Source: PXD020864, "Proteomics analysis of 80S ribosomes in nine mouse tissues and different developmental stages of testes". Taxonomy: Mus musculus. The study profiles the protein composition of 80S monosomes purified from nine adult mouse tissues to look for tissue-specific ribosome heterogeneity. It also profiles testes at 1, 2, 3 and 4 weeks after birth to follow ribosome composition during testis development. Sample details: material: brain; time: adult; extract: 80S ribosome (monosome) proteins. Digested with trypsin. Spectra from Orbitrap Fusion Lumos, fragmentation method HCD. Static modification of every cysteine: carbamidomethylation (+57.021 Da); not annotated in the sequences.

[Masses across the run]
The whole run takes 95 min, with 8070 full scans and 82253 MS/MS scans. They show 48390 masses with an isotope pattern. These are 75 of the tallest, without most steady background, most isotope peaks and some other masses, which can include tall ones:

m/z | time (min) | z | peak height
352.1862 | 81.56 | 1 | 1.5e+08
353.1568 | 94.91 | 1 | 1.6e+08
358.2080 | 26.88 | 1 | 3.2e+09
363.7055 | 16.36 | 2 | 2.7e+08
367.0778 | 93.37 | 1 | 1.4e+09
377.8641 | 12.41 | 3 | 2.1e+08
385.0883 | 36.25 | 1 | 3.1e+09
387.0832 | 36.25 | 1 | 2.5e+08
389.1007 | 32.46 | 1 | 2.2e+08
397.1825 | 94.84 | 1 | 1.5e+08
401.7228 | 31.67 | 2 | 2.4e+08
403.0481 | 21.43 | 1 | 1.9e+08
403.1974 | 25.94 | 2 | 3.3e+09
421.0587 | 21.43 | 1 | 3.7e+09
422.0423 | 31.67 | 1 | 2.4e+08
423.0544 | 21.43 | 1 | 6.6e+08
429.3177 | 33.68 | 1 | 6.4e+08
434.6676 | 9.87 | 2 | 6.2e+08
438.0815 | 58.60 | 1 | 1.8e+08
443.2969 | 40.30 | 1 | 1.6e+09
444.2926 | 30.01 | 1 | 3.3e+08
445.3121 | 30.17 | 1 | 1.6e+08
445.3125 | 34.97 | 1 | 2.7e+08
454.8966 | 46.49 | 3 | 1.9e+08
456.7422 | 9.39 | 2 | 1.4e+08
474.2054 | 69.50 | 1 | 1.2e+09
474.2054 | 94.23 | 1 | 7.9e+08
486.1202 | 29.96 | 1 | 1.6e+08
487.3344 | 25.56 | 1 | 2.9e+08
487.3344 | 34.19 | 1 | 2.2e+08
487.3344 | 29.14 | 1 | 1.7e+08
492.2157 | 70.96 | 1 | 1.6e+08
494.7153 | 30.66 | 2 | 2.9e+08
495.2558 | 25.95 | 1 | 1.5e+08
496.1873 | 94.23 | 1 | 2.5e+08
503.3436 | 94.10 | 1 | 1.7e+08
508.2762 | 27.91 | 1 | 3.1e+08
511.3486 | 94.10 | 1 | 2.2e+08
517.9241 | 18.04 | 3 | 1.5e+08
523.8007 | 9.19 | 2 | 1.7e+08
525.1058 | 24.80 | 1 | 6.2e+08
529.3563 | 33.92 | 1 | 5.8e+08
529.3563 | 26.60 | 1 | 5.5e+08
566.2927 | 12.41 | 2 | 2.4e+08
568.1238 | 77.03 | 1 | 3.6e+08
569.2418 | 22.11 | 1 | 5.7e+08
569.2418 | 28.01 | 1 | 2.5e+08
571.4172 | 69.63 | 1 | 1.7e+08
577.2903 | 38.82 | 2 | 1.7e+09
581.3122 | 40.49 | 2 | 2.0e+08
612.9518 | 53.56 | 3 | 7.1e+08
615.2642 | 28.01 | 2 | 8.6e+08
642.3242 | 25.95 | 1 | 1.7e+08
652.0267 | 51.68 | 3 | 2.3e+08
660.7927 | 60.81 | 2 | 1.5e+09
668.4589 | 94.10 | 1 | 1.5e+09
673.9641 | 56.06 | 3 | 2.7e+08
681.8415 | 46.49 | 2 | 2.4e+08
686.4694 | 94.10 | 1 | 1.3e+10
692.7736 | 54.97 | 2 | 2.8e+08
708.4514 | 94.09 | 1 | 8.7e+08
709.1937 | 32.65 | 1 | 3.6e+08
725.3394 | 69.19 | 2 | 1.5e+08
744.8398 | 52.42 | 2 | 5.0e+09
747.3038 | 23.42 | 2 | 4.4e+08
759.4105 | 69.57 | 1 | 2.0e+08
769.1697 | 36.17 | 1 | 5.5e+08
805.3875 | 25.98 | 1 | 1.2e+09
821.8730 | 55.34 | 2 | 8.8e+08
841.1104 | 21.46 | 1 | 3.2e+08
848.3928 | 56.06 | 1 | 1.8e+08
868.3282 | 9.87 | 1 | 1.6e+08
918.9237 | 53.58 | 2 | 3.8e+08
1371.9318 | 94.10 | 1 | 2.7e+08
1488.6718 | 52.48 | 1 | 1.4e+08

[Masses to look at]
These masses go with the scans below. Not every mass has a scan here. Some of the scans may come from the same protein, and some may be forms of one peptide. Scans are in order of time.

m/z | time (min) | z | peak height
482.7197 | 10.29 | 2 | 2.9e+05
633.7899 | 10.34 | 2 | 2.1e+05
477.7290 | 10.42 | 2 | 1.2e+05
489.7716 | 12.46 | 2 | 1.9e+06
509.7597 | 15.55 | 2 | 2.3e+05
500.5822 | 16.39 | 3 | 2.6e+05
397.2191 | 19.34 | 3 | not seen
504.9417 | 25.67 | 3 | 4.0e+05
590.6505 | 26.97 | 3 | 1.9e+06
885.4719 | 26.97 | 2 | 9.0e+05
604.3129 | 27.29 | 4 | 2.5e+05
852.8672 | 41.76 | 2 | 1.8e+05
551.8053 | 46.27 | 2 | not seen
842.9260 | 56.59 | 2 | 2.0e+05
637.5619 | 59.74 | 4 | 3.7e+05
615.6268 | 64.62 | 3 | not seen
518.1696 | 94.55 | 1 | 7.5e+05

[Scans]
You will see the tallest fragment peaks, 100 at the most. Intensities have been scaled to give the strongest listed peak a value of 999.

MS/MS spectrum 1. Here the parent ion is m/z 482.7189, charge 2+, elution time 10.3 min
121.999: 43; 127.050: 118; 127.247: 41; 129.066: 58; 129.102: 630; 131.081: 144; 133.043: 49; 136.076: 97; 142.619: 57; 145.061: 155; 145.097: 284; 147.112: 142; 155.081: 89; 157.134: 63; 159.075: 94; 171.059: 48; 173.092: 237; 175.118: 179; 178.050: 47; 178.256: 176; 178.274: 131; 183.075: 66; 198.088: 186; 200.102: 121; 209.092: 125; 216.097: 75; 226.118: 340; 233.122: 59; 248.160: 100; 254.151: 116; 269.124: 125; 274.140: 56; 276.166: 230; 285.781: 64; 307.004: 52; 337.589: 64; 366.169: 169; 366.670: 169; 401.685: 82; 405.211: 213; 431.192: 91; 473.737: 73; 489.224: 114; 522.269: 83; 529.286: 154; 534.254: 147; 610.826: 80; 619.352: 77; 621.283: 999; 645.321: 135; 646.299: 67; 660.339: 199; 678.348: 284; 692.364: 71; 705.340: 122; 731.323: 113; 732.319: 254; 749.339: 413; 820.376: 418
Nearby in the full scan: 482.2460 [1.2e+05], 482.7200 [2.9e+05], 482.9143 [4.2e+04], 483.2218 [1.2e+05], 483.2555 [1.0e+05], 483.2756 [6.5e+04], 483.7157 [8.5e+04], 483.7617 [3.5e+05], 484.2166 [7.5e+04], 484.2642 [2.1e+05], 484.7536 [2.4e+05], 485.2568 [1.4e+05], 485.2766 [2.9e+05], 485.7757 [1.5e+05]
ID: [Carbamyl]-TAQSEETR
Est. probability: 90%
Protein: Calcium/calmodulin-dependent protein kinase type II subunit alpha (Camk2a, P11798)
Labelled peaks: 145.061 b1, 175.118 y1, 198.088 b2-H2O, 200.102 internal AQ, 216.097 b2, 276.166 y2, 366.169 y6-H2O++, 401.685 y7-H2O++, 405.211 y3, 431.192 b4, 534.254 y4, 621.283 y5, 731.323 y6-H2O, 732.319 y6-NH3, 749.339 y6, 820.376 y7

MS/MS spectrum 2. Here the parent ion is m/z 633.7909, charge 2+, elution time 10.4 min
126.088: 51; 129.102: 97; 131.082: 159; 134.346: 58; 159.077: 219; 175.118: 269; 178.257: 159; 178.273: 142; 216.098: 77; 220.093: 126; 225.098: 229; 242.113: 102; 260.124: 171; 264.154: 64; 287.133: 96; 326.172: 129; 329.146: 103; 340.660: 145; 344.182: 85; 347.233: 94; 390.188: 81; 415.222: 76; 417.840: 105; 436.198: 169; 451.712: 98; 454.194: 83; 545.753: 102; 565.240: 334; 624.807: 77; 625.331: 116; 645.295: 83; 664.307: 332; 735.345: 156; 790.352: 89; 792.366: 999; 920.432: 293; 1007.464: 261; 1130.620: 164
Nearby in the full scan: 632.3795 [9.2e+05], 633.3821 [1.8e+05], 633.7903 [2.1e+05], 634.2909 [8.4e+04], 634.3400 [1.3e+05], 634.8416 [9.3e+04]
ID: SATSQGAVETCR
Est. probability: 99%
Protein: NAC-alpha domain-containing protein 1 (Nacad, Q5SWP3)
Labelled peaks: 131.082 a2, 159.077 b2, 175.118 y1, 216.098 internal SQ, 242.113 b3-H2O, 260.124 b3, 329.146 b4-H2O, 436.198 y3, 451.712 y8-H2O++, 545.753 y10-H2O++, 565.240 y4, 664.307 y5, 735.345 y6, 792.366 y7, 920.432 y8, 1007.464 y9

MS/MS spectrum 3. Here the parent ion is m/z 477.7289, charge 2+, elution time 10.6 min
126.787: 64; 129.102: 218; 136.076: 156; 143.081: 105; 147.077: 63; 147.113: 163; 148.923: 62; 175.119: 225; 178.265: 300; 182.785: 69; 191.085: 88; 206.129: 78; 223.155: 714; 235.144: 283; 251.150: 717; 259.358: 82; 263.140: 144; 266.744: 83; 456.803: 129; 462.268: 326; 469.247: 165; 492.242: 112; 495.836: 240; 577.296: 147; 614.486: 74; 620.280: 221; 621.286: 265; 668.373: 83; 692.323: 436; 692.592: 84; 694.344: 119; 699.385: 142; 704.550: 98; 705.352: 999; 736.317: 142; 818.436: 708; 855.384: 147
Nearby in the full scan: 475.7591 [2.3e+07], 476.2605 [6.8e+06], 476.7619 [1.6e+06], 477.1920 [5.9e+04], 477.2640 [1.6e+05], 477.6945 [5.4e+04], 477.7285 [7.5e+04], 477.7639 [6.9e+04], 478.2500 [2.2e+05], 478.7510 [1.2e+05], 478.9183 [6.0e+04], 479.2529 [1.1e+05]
ID: VYAEETSR
Est. probability: 99%
Protein: NAC-alpha domain-containing protein 1 (Nacad, Q5SWP3)
Labelled peaks: 136.076 imm Y, 175.119 y1, 235.144 a2, 263.140 b2, 492.242 y4, 621.286 y5, 692.323 y6, 855.384 y7
Apparently also in the isolation window: HLQDLSSR (2+), giving 251.150 b2, 462.268 y4, 577.296 y5, 705.352 y6, 818.436 y7

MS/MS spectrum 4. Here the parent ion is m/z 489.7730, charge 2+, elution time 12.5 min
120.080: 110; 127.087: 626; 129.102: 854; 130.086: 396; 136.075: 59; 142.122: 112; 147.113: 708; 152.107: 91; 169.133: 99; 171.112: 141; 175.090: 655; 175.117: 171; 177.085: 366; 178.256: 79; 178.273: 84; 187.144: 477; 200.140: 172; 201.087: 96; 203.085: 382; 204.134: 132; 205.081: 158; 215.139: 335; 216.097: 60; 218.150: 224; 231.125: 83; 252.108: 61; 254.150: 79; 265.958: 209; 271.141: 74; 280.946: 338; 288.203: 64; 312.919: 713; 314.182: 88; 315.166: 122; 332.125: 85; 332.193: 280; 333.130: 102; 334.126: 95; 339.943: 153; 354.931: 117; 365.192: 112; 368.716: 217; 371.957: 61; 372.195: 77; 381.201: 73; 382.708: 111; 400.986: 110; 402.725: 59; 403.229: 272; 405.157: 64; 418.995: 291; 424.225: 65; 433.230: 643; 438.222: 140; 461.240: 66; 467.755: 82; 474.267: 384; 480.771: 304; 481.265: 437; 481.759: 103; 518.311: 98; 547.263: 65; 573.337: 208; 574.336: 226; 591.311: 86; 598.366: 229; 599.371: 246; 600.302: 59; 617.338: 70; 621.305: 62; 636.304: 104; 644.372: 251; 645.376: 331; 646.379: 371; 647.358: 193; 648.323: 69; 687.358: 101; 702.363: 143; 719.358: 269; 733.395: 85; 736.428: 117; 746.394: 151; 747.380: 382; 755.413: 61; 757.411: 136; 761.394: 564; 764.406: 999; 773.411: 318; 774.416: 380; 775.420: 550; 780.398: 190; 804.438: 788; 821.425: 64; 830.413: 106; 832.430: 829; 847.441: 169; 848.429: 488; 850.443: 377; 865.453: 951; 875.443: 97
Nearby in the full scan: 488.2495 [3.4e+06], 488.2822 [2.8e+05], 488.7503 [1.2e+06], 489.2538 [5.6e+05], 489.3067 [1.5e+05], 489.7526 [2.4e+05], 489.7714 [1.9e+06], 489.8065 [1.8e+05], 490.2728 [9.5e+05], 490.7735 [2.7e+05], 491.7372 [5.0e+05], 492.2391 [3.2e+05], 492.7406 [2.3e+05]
ID: LTFRENAK
Est. probability: 99%
Protein: Microtubule-associated protein tau (Mapt, P10637)
Labelled peaks: 120.080 imm F, 129.102 y1-H2O, 130.086 y1-NH3, 147.113 y1, 187.144 a2, 200.140 y2-H2O, 215.139 b2, 218.150 y2, 231.125 y4++, 314.182 y3-H2O, 315.166 y3-NH3, 332.193 y3, 372.195 b6-H2O++, 381.201 b6++, 382.708 y6++, 424.225 y7-H2O++, 433.230 y7++, 461.240 y4, 480.771 prec-H2O++, 481.265 prec-NH3++, 518.311 b4, 547.263 internal FREN, 617.338 y5, 647.358 b5, 733.395 a6, 746.394 y6-H2O, 747.380 y6-NH3, 761.394 b6, 764.406 y6, 804.438 a7, 832.430 b7, 847.441 y7-H2O, 848.429 y7-NH3, 865.453 y7

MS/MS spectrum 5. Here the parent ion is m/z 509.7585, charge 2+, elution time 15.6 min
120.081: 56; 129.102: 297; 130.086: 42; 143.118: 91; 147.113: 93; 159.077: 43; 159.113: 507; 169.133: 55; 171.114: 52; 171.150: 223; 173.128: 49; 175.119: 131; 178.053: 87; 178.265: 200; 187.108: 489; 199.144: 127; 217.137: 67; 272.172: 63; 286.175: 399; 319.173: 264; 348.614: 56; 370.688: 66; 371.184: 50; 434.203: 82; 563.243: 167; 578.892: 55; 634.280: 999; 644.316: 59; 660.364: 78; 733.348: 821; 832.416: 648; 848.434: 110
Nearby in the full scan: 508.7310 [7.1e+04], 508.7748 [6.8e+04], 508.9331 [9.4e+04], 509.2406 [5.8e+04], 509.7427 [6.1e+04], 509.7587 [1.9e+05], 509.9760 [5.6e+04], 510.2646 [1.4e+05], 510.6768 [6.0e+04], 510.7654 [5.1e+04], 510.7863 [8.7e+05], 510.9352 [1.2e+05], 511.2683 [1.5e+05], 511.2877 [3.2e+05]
ID: SVVVAEDGSR
Est. probability: 90%
Protein: Gamma-aminobutyric acid receptor subunit alpha-1 (Gabra1, P62812) (or a close relative)
Labelled peaks: 143.118 internal VA-CO, 159.113 a2, 171.114 internal VA, 171.150 internal VV-CO, 175.119 y1, 187.108 b2, 199.144 internal VV, 286.175 b3, 319.173 y3, 434.203 y4, 563.243 y5, 634.280 y6, 733.348 y7, 832.416 y8

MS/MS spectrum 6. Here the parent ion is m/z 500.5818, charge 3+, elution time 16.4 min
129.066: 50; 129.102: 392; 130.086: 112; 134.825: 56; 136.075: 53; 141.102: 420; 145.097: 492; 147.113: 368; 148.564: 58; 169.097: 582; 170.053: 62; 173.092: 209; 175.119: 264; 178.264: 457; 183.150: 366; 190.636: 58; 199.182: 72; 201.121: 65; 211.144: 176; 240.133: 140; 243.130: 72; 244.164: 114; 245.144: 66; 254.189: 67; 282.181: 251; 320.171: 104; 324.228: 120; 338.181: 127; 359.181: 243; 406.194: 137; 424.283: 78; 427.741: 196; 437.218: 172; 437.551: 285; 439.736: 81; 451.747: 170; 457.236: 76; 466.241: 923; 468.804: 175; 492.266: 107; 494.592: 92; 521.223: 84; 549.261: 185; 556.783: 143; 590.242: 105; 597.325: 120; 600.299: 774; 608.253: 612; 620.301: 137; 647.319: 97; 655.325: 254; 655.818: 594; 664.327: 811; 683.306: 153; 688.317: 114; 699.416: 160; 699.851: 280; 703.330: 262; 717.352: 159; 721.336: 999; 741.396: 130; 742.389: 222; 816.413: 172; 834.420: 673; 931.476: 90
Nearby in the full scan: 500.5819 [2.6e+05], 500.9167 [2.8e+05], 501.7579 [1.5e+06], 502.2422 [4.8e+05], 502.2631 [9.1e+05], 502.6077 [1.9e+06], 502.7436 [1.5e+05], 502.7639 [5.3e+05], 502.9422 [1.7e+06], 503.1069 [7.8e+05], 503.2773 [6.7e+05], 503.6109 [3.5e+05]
ID: TAQSEETRVWHR
Est. probability: 99%
Protein: Calcium/calmodulin-dependent protein kinase type II subunit alpha (Camk2a, P11798)
Labelled peaks: 145.097 a2, 173.092 b2, 175.119 y1, 427.741 y6++, 492.266 y7++, 556.783 y8++, 597.325 y4, 600.299 y9++, 655.325 y10-H2O++, 655.818 y10-NH3++, 664.327 y10++, 699.851 y11++

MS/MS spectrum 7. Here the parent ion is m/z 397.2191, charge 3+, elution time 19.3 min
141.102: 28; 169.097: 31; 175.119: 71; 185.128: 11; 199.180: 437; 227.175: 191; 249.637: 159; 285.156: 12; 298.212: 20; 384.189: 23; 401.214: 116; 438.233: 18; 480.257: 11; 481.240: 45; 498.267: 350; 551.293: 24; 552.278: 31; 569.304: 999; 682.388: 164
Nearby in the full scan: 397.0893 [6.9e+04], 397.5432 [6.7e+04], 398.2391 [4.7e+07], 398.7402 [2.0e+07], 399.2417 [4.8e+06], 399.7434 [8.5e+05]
ID: APARGPAAPEPR
Est. probability: 90%
Protein: Complement C1q tumor necrosis factor-related protein 4 (C1qtnf4, Q8R066)
Labelled peaks: 141.102 a2, 169.097 b2, 175.119 y1, 249.637 y4++, 285.156 y5++, 384.189 y3-NH3, 401.214 y3, 480.257 y4-H2O, 481.240 y4-NH3, 498.267 y4, 551.293 y5-H2O, 552.278 y5-NH3, 569.304 y5

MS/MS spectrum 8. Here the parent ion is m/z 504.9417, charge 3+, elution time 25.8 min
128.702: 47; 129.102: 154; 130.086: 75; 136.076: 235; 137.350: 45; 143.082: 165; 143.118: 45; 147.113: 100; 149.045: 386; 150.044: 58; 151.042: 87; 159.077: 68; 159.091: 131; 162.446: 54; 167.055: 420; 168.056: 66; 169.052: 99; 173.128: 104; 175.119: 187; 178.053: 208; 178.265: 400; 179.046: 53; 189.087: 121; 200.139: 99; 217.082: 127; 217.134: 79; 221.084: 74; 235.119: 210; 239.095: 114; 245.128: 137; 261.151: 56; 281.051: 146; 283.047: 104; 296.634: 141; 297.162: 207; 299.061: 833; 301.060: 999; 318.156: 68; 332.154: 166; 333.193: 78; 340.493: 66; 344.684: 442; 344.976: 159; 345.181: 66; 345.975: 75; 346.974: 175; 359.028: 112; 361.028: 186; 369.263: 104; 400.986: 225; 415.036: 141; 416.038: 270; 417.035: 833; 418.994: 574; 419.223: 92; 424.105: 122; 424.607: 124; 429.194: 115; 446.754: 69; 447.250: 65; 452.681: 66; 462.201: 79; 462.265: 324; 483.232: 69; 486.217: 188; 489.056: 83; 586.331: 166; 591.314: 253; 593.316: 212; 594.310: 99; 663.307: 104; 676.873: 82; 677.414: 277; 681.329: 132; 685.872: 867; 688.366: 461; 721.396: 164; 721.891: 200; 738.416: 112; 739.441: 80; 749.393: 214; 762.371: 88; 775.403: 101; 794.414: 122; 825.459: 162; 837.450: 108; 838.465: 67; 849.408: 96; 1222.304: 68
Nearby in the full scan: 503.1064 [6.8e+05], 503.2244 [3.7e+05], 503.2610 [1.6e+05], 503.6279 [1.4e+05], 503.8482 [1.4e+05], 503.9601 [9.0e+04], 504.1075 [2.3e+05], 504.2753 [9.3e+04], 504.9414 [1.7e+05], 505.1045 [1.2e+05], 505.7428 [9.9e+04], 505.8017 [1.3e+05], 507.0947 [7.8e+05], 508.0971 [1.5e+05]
ID: AAGARPLTSPESLSR
Est. probability: 99%
Protein: Large proline-rich protein BAG6 (Bag6, Q9Z1R2)
Labelled peaks: 143.082 b2, 175.119 y1, 245.128 y2-NH3, 344.684 y6++, 462.265 y4, 591.314 y5, 676.873 y13-H2O++, 685.872 y13++, 688.366 y6, 721.396 y14++, 721.891 y14++ iso1, 738.416 b8, 775.403 y7, 825.459 b9

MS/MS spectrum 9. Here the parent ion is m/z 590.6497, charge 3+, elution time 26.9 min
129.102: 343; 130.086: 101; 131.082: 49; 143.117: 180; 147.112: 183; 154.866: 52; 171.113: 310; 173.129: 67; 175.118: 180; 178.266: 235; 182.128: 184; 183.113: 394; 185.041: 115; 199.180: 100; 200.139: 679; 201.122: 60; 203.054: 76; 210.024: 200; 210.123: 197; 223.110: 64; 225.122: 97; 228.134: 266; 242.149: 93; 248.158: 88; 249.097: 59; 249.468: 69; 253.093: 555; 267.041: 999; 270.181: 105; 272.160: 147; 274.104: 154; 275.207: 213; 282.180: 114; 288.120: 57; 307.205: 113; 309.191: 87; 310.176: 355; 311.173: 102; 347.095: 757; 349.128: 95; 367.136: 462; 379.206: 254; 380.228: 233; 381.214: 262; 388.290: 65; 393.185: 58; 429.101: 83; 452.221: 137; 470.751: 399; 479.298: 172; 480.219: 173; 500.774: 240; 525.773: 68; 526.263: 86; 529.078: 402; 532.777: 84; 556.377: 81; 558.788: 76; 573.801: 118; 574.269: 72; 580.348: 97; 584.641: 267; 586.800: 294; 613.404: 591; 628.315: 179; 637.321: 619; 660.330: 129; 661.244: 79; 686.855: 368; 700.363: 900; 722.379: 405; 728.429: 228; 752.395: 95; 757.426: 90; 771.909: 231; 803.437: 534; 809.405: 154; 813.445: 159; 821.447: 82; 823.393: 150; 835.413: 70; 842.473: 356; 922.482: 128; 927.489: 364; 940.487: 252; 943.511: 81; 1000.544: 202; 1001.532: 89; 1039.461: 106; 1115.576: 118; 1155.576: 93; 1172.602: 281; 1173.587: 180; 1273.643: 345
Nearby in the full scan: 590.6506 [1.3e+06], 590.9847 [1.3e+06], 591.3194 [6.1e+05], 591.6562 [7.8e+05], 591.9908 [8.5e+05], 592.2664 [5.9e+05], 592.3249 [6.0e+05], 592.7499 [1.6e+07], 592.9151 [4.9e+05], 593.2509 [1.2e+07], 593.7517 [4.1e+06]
ID: QVVAVTGDGTNDGPALKK
Est. probability: 99%
Protein: Plasma membrane calcium-transporting ATPase 2 (Atp2b2, Q9R0K7) (or a close relative)
Labelled peaks: 129.102 y1-H2O, 130.086 y1-NH3, 143.117 internal VA-CO, 147.112 y1, 171.113 internal VA, 173.129 internal VT-CO, 183.113 internal VT-H2O, 200.139 a2, 201.122 internal VT, 210.123 b2-H2O, 228.134 b2, 270.181 y5-NH3++, 272.160 internal AVT, 274.104 internal TGD, 275.207 y2, 282.180 internal PAL, 307.205 y6++, 309.191 b3-H2O, 310.176 b3-NH3, 380.228 b4-H2O, 381.214 b4-NH3, 388.290 y3, 479.298 b5-H2O, 500.774 y10++, 556.377 y5, 580.348 b6-H2O, 584.641 prec-H2O+++, 586.800 y12++, 613.404 y6, 628.315 y13-H2O++, 637.321 y13++, 686.855 y14++, 722.379 y15++, 728.429 y7, 752.395 b8-H2O, 771.909 y16++, 809.405 b9-H2O, 821.447 y17++, 842.473 y8, 943.511 y9, 1000.544 y10, 1115.576 y11, 1155.576 y12-NH3, 1172.602 y12, 1273.643 y13

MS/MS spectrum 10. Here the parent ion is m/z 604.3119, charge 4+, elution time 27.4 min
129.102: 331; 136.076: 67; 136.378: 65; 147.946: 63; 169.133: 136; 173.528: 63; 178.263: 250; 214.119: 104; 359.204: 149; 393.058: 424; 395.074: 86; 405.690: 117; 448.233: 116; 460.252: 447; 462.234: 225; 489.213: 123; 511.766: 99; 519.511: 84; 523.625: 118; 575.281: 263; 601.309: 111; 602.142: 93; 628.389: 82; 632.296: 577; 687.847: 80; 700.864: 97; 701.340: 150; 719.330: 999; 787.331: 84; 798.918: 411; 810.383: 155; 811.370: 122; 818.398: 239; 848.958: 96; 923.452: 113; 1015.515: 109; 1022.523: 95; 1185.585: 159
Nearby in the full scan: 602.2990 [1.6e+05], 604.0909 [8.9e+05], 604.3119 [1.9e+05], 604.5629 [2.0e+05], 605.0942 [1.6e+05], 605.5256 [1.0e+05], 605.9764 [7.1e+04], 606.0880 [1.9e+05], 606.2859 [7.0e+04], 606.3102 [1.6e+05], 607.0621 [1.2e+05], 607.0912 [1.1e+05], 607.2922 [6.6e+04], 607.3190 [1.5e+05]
ID: AKTDHGAEIVYKSPVVSGDTSPR
Est. probability: 98%
Protein: Microtubule-associated protein tau (Mapt, P10637)
Labelled peaks: 136.076 imm Y, 359.204 y3, 405.690 b8++, 460.252 y4, 462.234 b9++, 511.766 b10++, 575.281 y5, 632.296 y6, 687.847 y13-H2O++, 700.864 b13++, 719.330 y7, 798.918 b15++, 810.383 b8, 818.398 y8, 923.452 b9, 1022.523 b10, 1185.585 b11

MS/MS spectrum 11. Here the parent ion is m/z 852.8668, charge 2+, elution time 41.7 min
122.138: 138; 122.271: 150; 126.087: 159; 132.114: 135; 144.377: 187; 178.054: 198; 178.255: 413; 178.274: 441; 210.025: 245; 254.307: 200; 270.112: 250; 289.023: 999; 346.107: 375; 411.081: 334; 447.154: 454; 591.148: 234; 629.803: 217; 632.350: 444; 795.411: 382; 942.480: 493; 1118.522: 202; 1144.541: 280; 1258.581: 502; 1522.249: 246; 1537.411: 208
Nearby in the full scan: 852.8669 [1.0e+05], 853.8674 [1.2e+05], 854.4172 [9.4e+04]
ID: [Acetyl]-GDMTNSDFYSKNQR
Est. probability: 90%
Protein: Plasma membrane calcium-transporting ATPase 2 (Atp2b2, Q9R0K7)
Labelled peaks: 346.107 b3, 447.154 b4, 632.350 y5, 795.411 y6, 942.480 y7, 1144.541 y9, 1258.581 y10

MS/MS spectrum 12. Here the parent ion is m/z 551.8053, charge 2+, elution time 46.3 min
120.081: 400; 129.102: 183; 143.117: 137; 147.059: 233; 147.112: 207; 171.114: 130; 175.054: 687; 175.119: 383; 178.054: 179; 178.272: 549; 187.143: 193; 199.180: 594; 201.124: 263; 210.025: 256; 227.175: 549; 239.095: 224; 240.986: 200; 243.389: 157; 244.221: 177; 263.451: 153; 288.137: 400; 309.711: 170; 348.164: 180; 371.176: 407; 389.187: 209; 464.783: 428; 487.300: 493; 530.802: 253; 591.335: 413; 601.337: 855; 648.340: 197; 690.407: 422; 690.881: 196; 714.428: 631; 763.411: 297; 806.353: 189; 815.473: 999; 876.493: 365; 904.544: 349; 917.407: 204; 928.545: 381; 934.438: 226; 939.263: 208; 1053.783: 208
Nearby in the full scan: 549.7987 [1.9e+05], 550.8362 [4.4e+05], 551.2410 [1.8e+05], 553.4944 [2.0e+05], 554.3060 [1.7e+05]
ID: [Carbamyl]-MLTINPSKR
Est. probability: 90%
Protein: Calcium/calmodulin-dependent protein kinase type II subunit alpha (Camk2a, P11798)
Labelled peaks: 147.059 a1, 175.054 b1, 175.119 y1, 288.137 b2, 371.176 b3-H2O, 389.187 b3, 464.783 y8++, 487.300 y4, 601.337 y5, 714.428 y6, 815.473 y7, 928.545 y8

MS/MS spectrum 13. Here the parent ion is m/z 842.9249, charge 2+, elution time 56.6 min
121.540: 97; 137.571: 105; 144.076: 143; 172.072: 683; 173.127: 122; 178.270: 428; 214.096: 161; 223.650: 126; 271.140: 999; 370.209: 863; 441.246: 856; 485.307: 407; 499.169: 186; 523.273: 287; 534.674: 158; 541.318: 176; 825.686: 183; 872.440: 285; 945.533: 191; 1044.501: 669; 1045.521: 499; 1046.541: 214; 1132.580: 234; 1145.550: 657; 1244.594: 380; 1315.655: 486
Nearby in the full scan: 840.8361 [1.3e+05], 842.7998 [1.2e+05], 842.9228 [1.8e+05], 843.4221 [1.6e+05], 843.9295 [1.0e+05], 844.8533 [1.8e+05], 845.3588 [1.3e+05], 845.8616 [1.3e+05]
ID: [Carbamyl]-QVVAVTGDGTNDGPALK
Est. probability: 90%
Protein: Plasma membrane calcium-transporting ATPase 2 (Atp2b2, Q9R0K7) (or a close relative)
Labelled peaks: 144.076 a1, 172.072 b1, 271.140 b2, 370.209 b3, 441.246 b4, 485.307 y5, 872.440 y9, 1044.501 y11, 1145.550 y12, 1244.594 y13, 1315.655 y14

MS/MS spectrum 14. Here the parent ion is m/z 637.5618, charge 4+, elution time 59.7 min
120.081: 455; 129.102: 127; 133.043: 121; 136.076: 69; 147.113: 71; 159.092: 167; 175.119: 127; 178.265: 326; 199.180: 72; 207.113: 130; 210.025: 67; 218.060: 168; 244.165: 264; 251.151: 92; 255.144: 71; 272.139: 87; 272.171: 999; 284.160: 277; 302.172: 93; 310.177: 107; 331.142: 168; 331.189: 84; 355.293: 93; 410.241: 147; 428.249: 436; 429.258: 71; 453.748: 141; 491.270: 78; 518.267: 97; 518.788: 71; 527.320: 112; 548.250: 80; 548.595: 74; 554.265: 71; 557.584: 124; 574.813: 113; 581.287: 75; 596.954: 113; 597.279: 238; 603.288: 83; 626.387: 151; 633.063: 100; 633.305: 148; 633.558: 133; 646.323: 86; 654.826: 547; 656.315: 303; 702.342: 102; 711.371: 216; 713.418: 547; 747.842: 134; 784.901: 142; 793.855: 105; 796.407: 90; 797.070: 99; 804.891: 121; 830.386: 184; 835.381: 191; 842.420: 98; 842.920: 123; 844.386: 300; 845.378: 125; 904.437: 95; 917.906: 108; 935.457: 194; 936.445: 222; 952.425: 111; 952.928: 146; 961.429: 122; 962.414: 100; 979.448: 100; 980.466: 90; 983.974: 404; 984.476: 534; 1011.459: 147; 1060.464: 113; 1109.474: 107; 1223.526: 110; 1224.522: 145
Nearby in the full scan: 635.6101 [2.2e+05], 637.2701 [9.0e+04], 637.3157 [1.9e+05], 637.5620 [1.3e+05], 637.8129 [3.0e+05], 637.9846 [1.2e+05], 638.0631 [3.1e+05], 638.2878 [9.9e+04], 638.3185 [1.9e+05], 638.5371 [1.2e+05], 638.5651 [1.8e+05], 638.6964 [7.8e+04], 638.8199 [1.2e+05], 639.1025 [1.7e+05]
ID: CGIIHPGEDFLCLEGKEFNRR
Est. probability: 99%
Protein: Plasma membrane calcium-transporting ATPase 2 (Atp2b2, Q9R0K7)
Labelled peaks: 120.081 imm F, 133.043 a1, 175.119 y1, 218.060 b2, 331.142 b3, 428.249 internal LEGK, 453.748 y7++, 518.267 y8++, 574.813 y9++, 581.287 b5, 633.063 prec-H2O++++, 633.305 prec-NH3++++, 633.558 prec-NH3++++ iso1, 646.323 y10-NH3++, 654.826 y10++, 656.315 y16+++, 711.371 y11++, 747.842 b13-H2O++, 784.901 y12++, 796.407 y20+++, 842.420 y13++, 842.920 y13++ iso1, 935.457 y15++, 961.429 b9-H2O, 979.448 b9, 983.974 y16++, 984.476 y16++ iso1

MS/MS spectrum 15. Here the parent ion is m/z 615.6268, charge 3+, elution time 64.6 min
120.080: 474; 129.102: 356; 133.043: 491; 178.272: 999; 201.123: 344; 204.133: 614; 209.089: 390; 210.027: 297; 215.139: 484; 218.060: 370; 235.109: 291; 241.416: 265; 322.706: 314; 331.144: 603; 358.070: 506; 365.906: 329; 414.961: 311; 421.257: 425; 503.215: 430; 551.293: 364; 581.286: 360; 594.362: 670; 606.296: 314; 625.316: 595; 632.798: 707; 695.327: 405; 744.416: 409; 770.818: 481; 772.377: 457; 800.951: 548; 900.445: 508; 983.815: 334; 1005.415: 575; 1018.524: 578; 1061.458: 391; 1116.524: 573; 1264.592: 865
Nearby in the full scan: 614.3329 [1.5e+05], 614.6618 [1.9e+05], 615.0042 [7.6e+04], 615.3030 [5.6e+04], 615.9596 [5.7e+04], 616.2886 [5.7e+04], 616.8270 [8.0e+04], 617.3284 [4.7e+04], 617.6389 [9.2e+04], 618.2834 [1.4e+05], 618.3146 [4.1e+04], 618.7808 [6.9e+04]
ID: CGIIHPGEDFLCLEGK
Est. probability: 45%
Other possibilities: CGILHPGEDFLCLEGK, 45%
I/L variants: identical fragment masses.
Protein: Plasma membrane calcium-transporting ATPase 2 (Atp2b2, Q9R0K7) (or a close relative)
Labelled peaks, assuming the first: 120.080 imm F, 129.102 y1-H2O, 133.043 a1, 204.133 y2, 218.060 b2, 331.144 b3, 421.257 internal GIIH, 581.286 b5, 606.296 y5, 632.798 y11++, 1264.592 y11

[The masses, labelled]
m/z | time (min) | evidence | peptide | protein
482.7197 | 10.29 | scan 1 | [Carbamyl]-TAQSEETR | Camk2a
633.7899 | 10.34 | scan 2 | SATSQGAVETCR | Nacad
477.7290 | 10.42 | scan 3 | VYAEETSR | Nacad
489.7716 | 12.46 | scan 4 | LTFRENAK | Mapt
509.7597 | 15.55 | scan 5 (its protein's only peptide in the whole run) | SVVVAEDGSR | Gabra1 (or a close relative) (rests on one peptide)
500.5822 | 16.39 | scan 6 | TAQSEETRVWHR | Camk2a
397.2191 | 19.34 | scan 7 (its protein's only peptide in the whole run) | APARGPAAPEPR | C1qtnf4 (rests on one peptide)
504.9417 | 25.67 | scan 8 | AAGARPLTSPESLSR | Bag6
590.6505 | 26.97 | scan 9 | QVVAVTGDGTNDGPALKK | Atp2b2 (or a close relative)
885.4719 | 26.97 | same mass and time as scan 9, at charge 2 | QVVAVTGDGTNDGPALKK | Atp2b2 (or a close relative)
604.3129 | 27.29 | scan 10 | AKTDHGAEIVYKSPVVSGDTSPR | Mapt
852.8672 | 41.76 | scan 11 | [Acetyl]-GDMTNSDFYSKNQR | Atp2b2
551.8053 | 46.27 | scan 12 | [Carbamyl]-MLTINPSKR | Camk2a
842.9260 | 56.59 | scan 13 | [Carbamyl]-QVVAVTGDGTNDGPALK | Atp2b2 (or a close relative)
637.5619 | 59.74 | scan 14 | CGIIHPGEDFLCLEGKEFNRR | Atp2b2
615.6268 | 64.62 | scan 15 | CGIIHPGEDFLCLEGK (I or L uncertain) | Atp2b2 (or a close relative)
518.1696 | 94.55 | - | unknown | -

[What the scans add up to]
- Scans 1, 6 and 12: 3 peptides of Calcium/calmodulin-dependent protein kinase type II subunit alpha (Camk2a, P11798). These scans cover residues 251-259 and 446-457 of its 478 residues.
- Scans 2 and 3: 2 peptides of NAC-alpha domain-containing protein 1 (Nacad, Q5SWP3). These scans cover residues 1025-1036 and 1088-1095 of its 1504 residues.
- Scans 4 and 10: 2 peptides of Microtubule-associated protein tau (Mapt, P10637). These scans cover residues 668-698 of its 733 residues.
- Scans 9, 11, 13, 14 and 15: 5 peptides of Plasma membrane calcium-transporting ATPase 2 (Atp2b2, Q9R0K7). These scans cover residues 2-15, 700-720 and 768-785 of its 1198 residues. 3 of the peptides could also come from a close relative.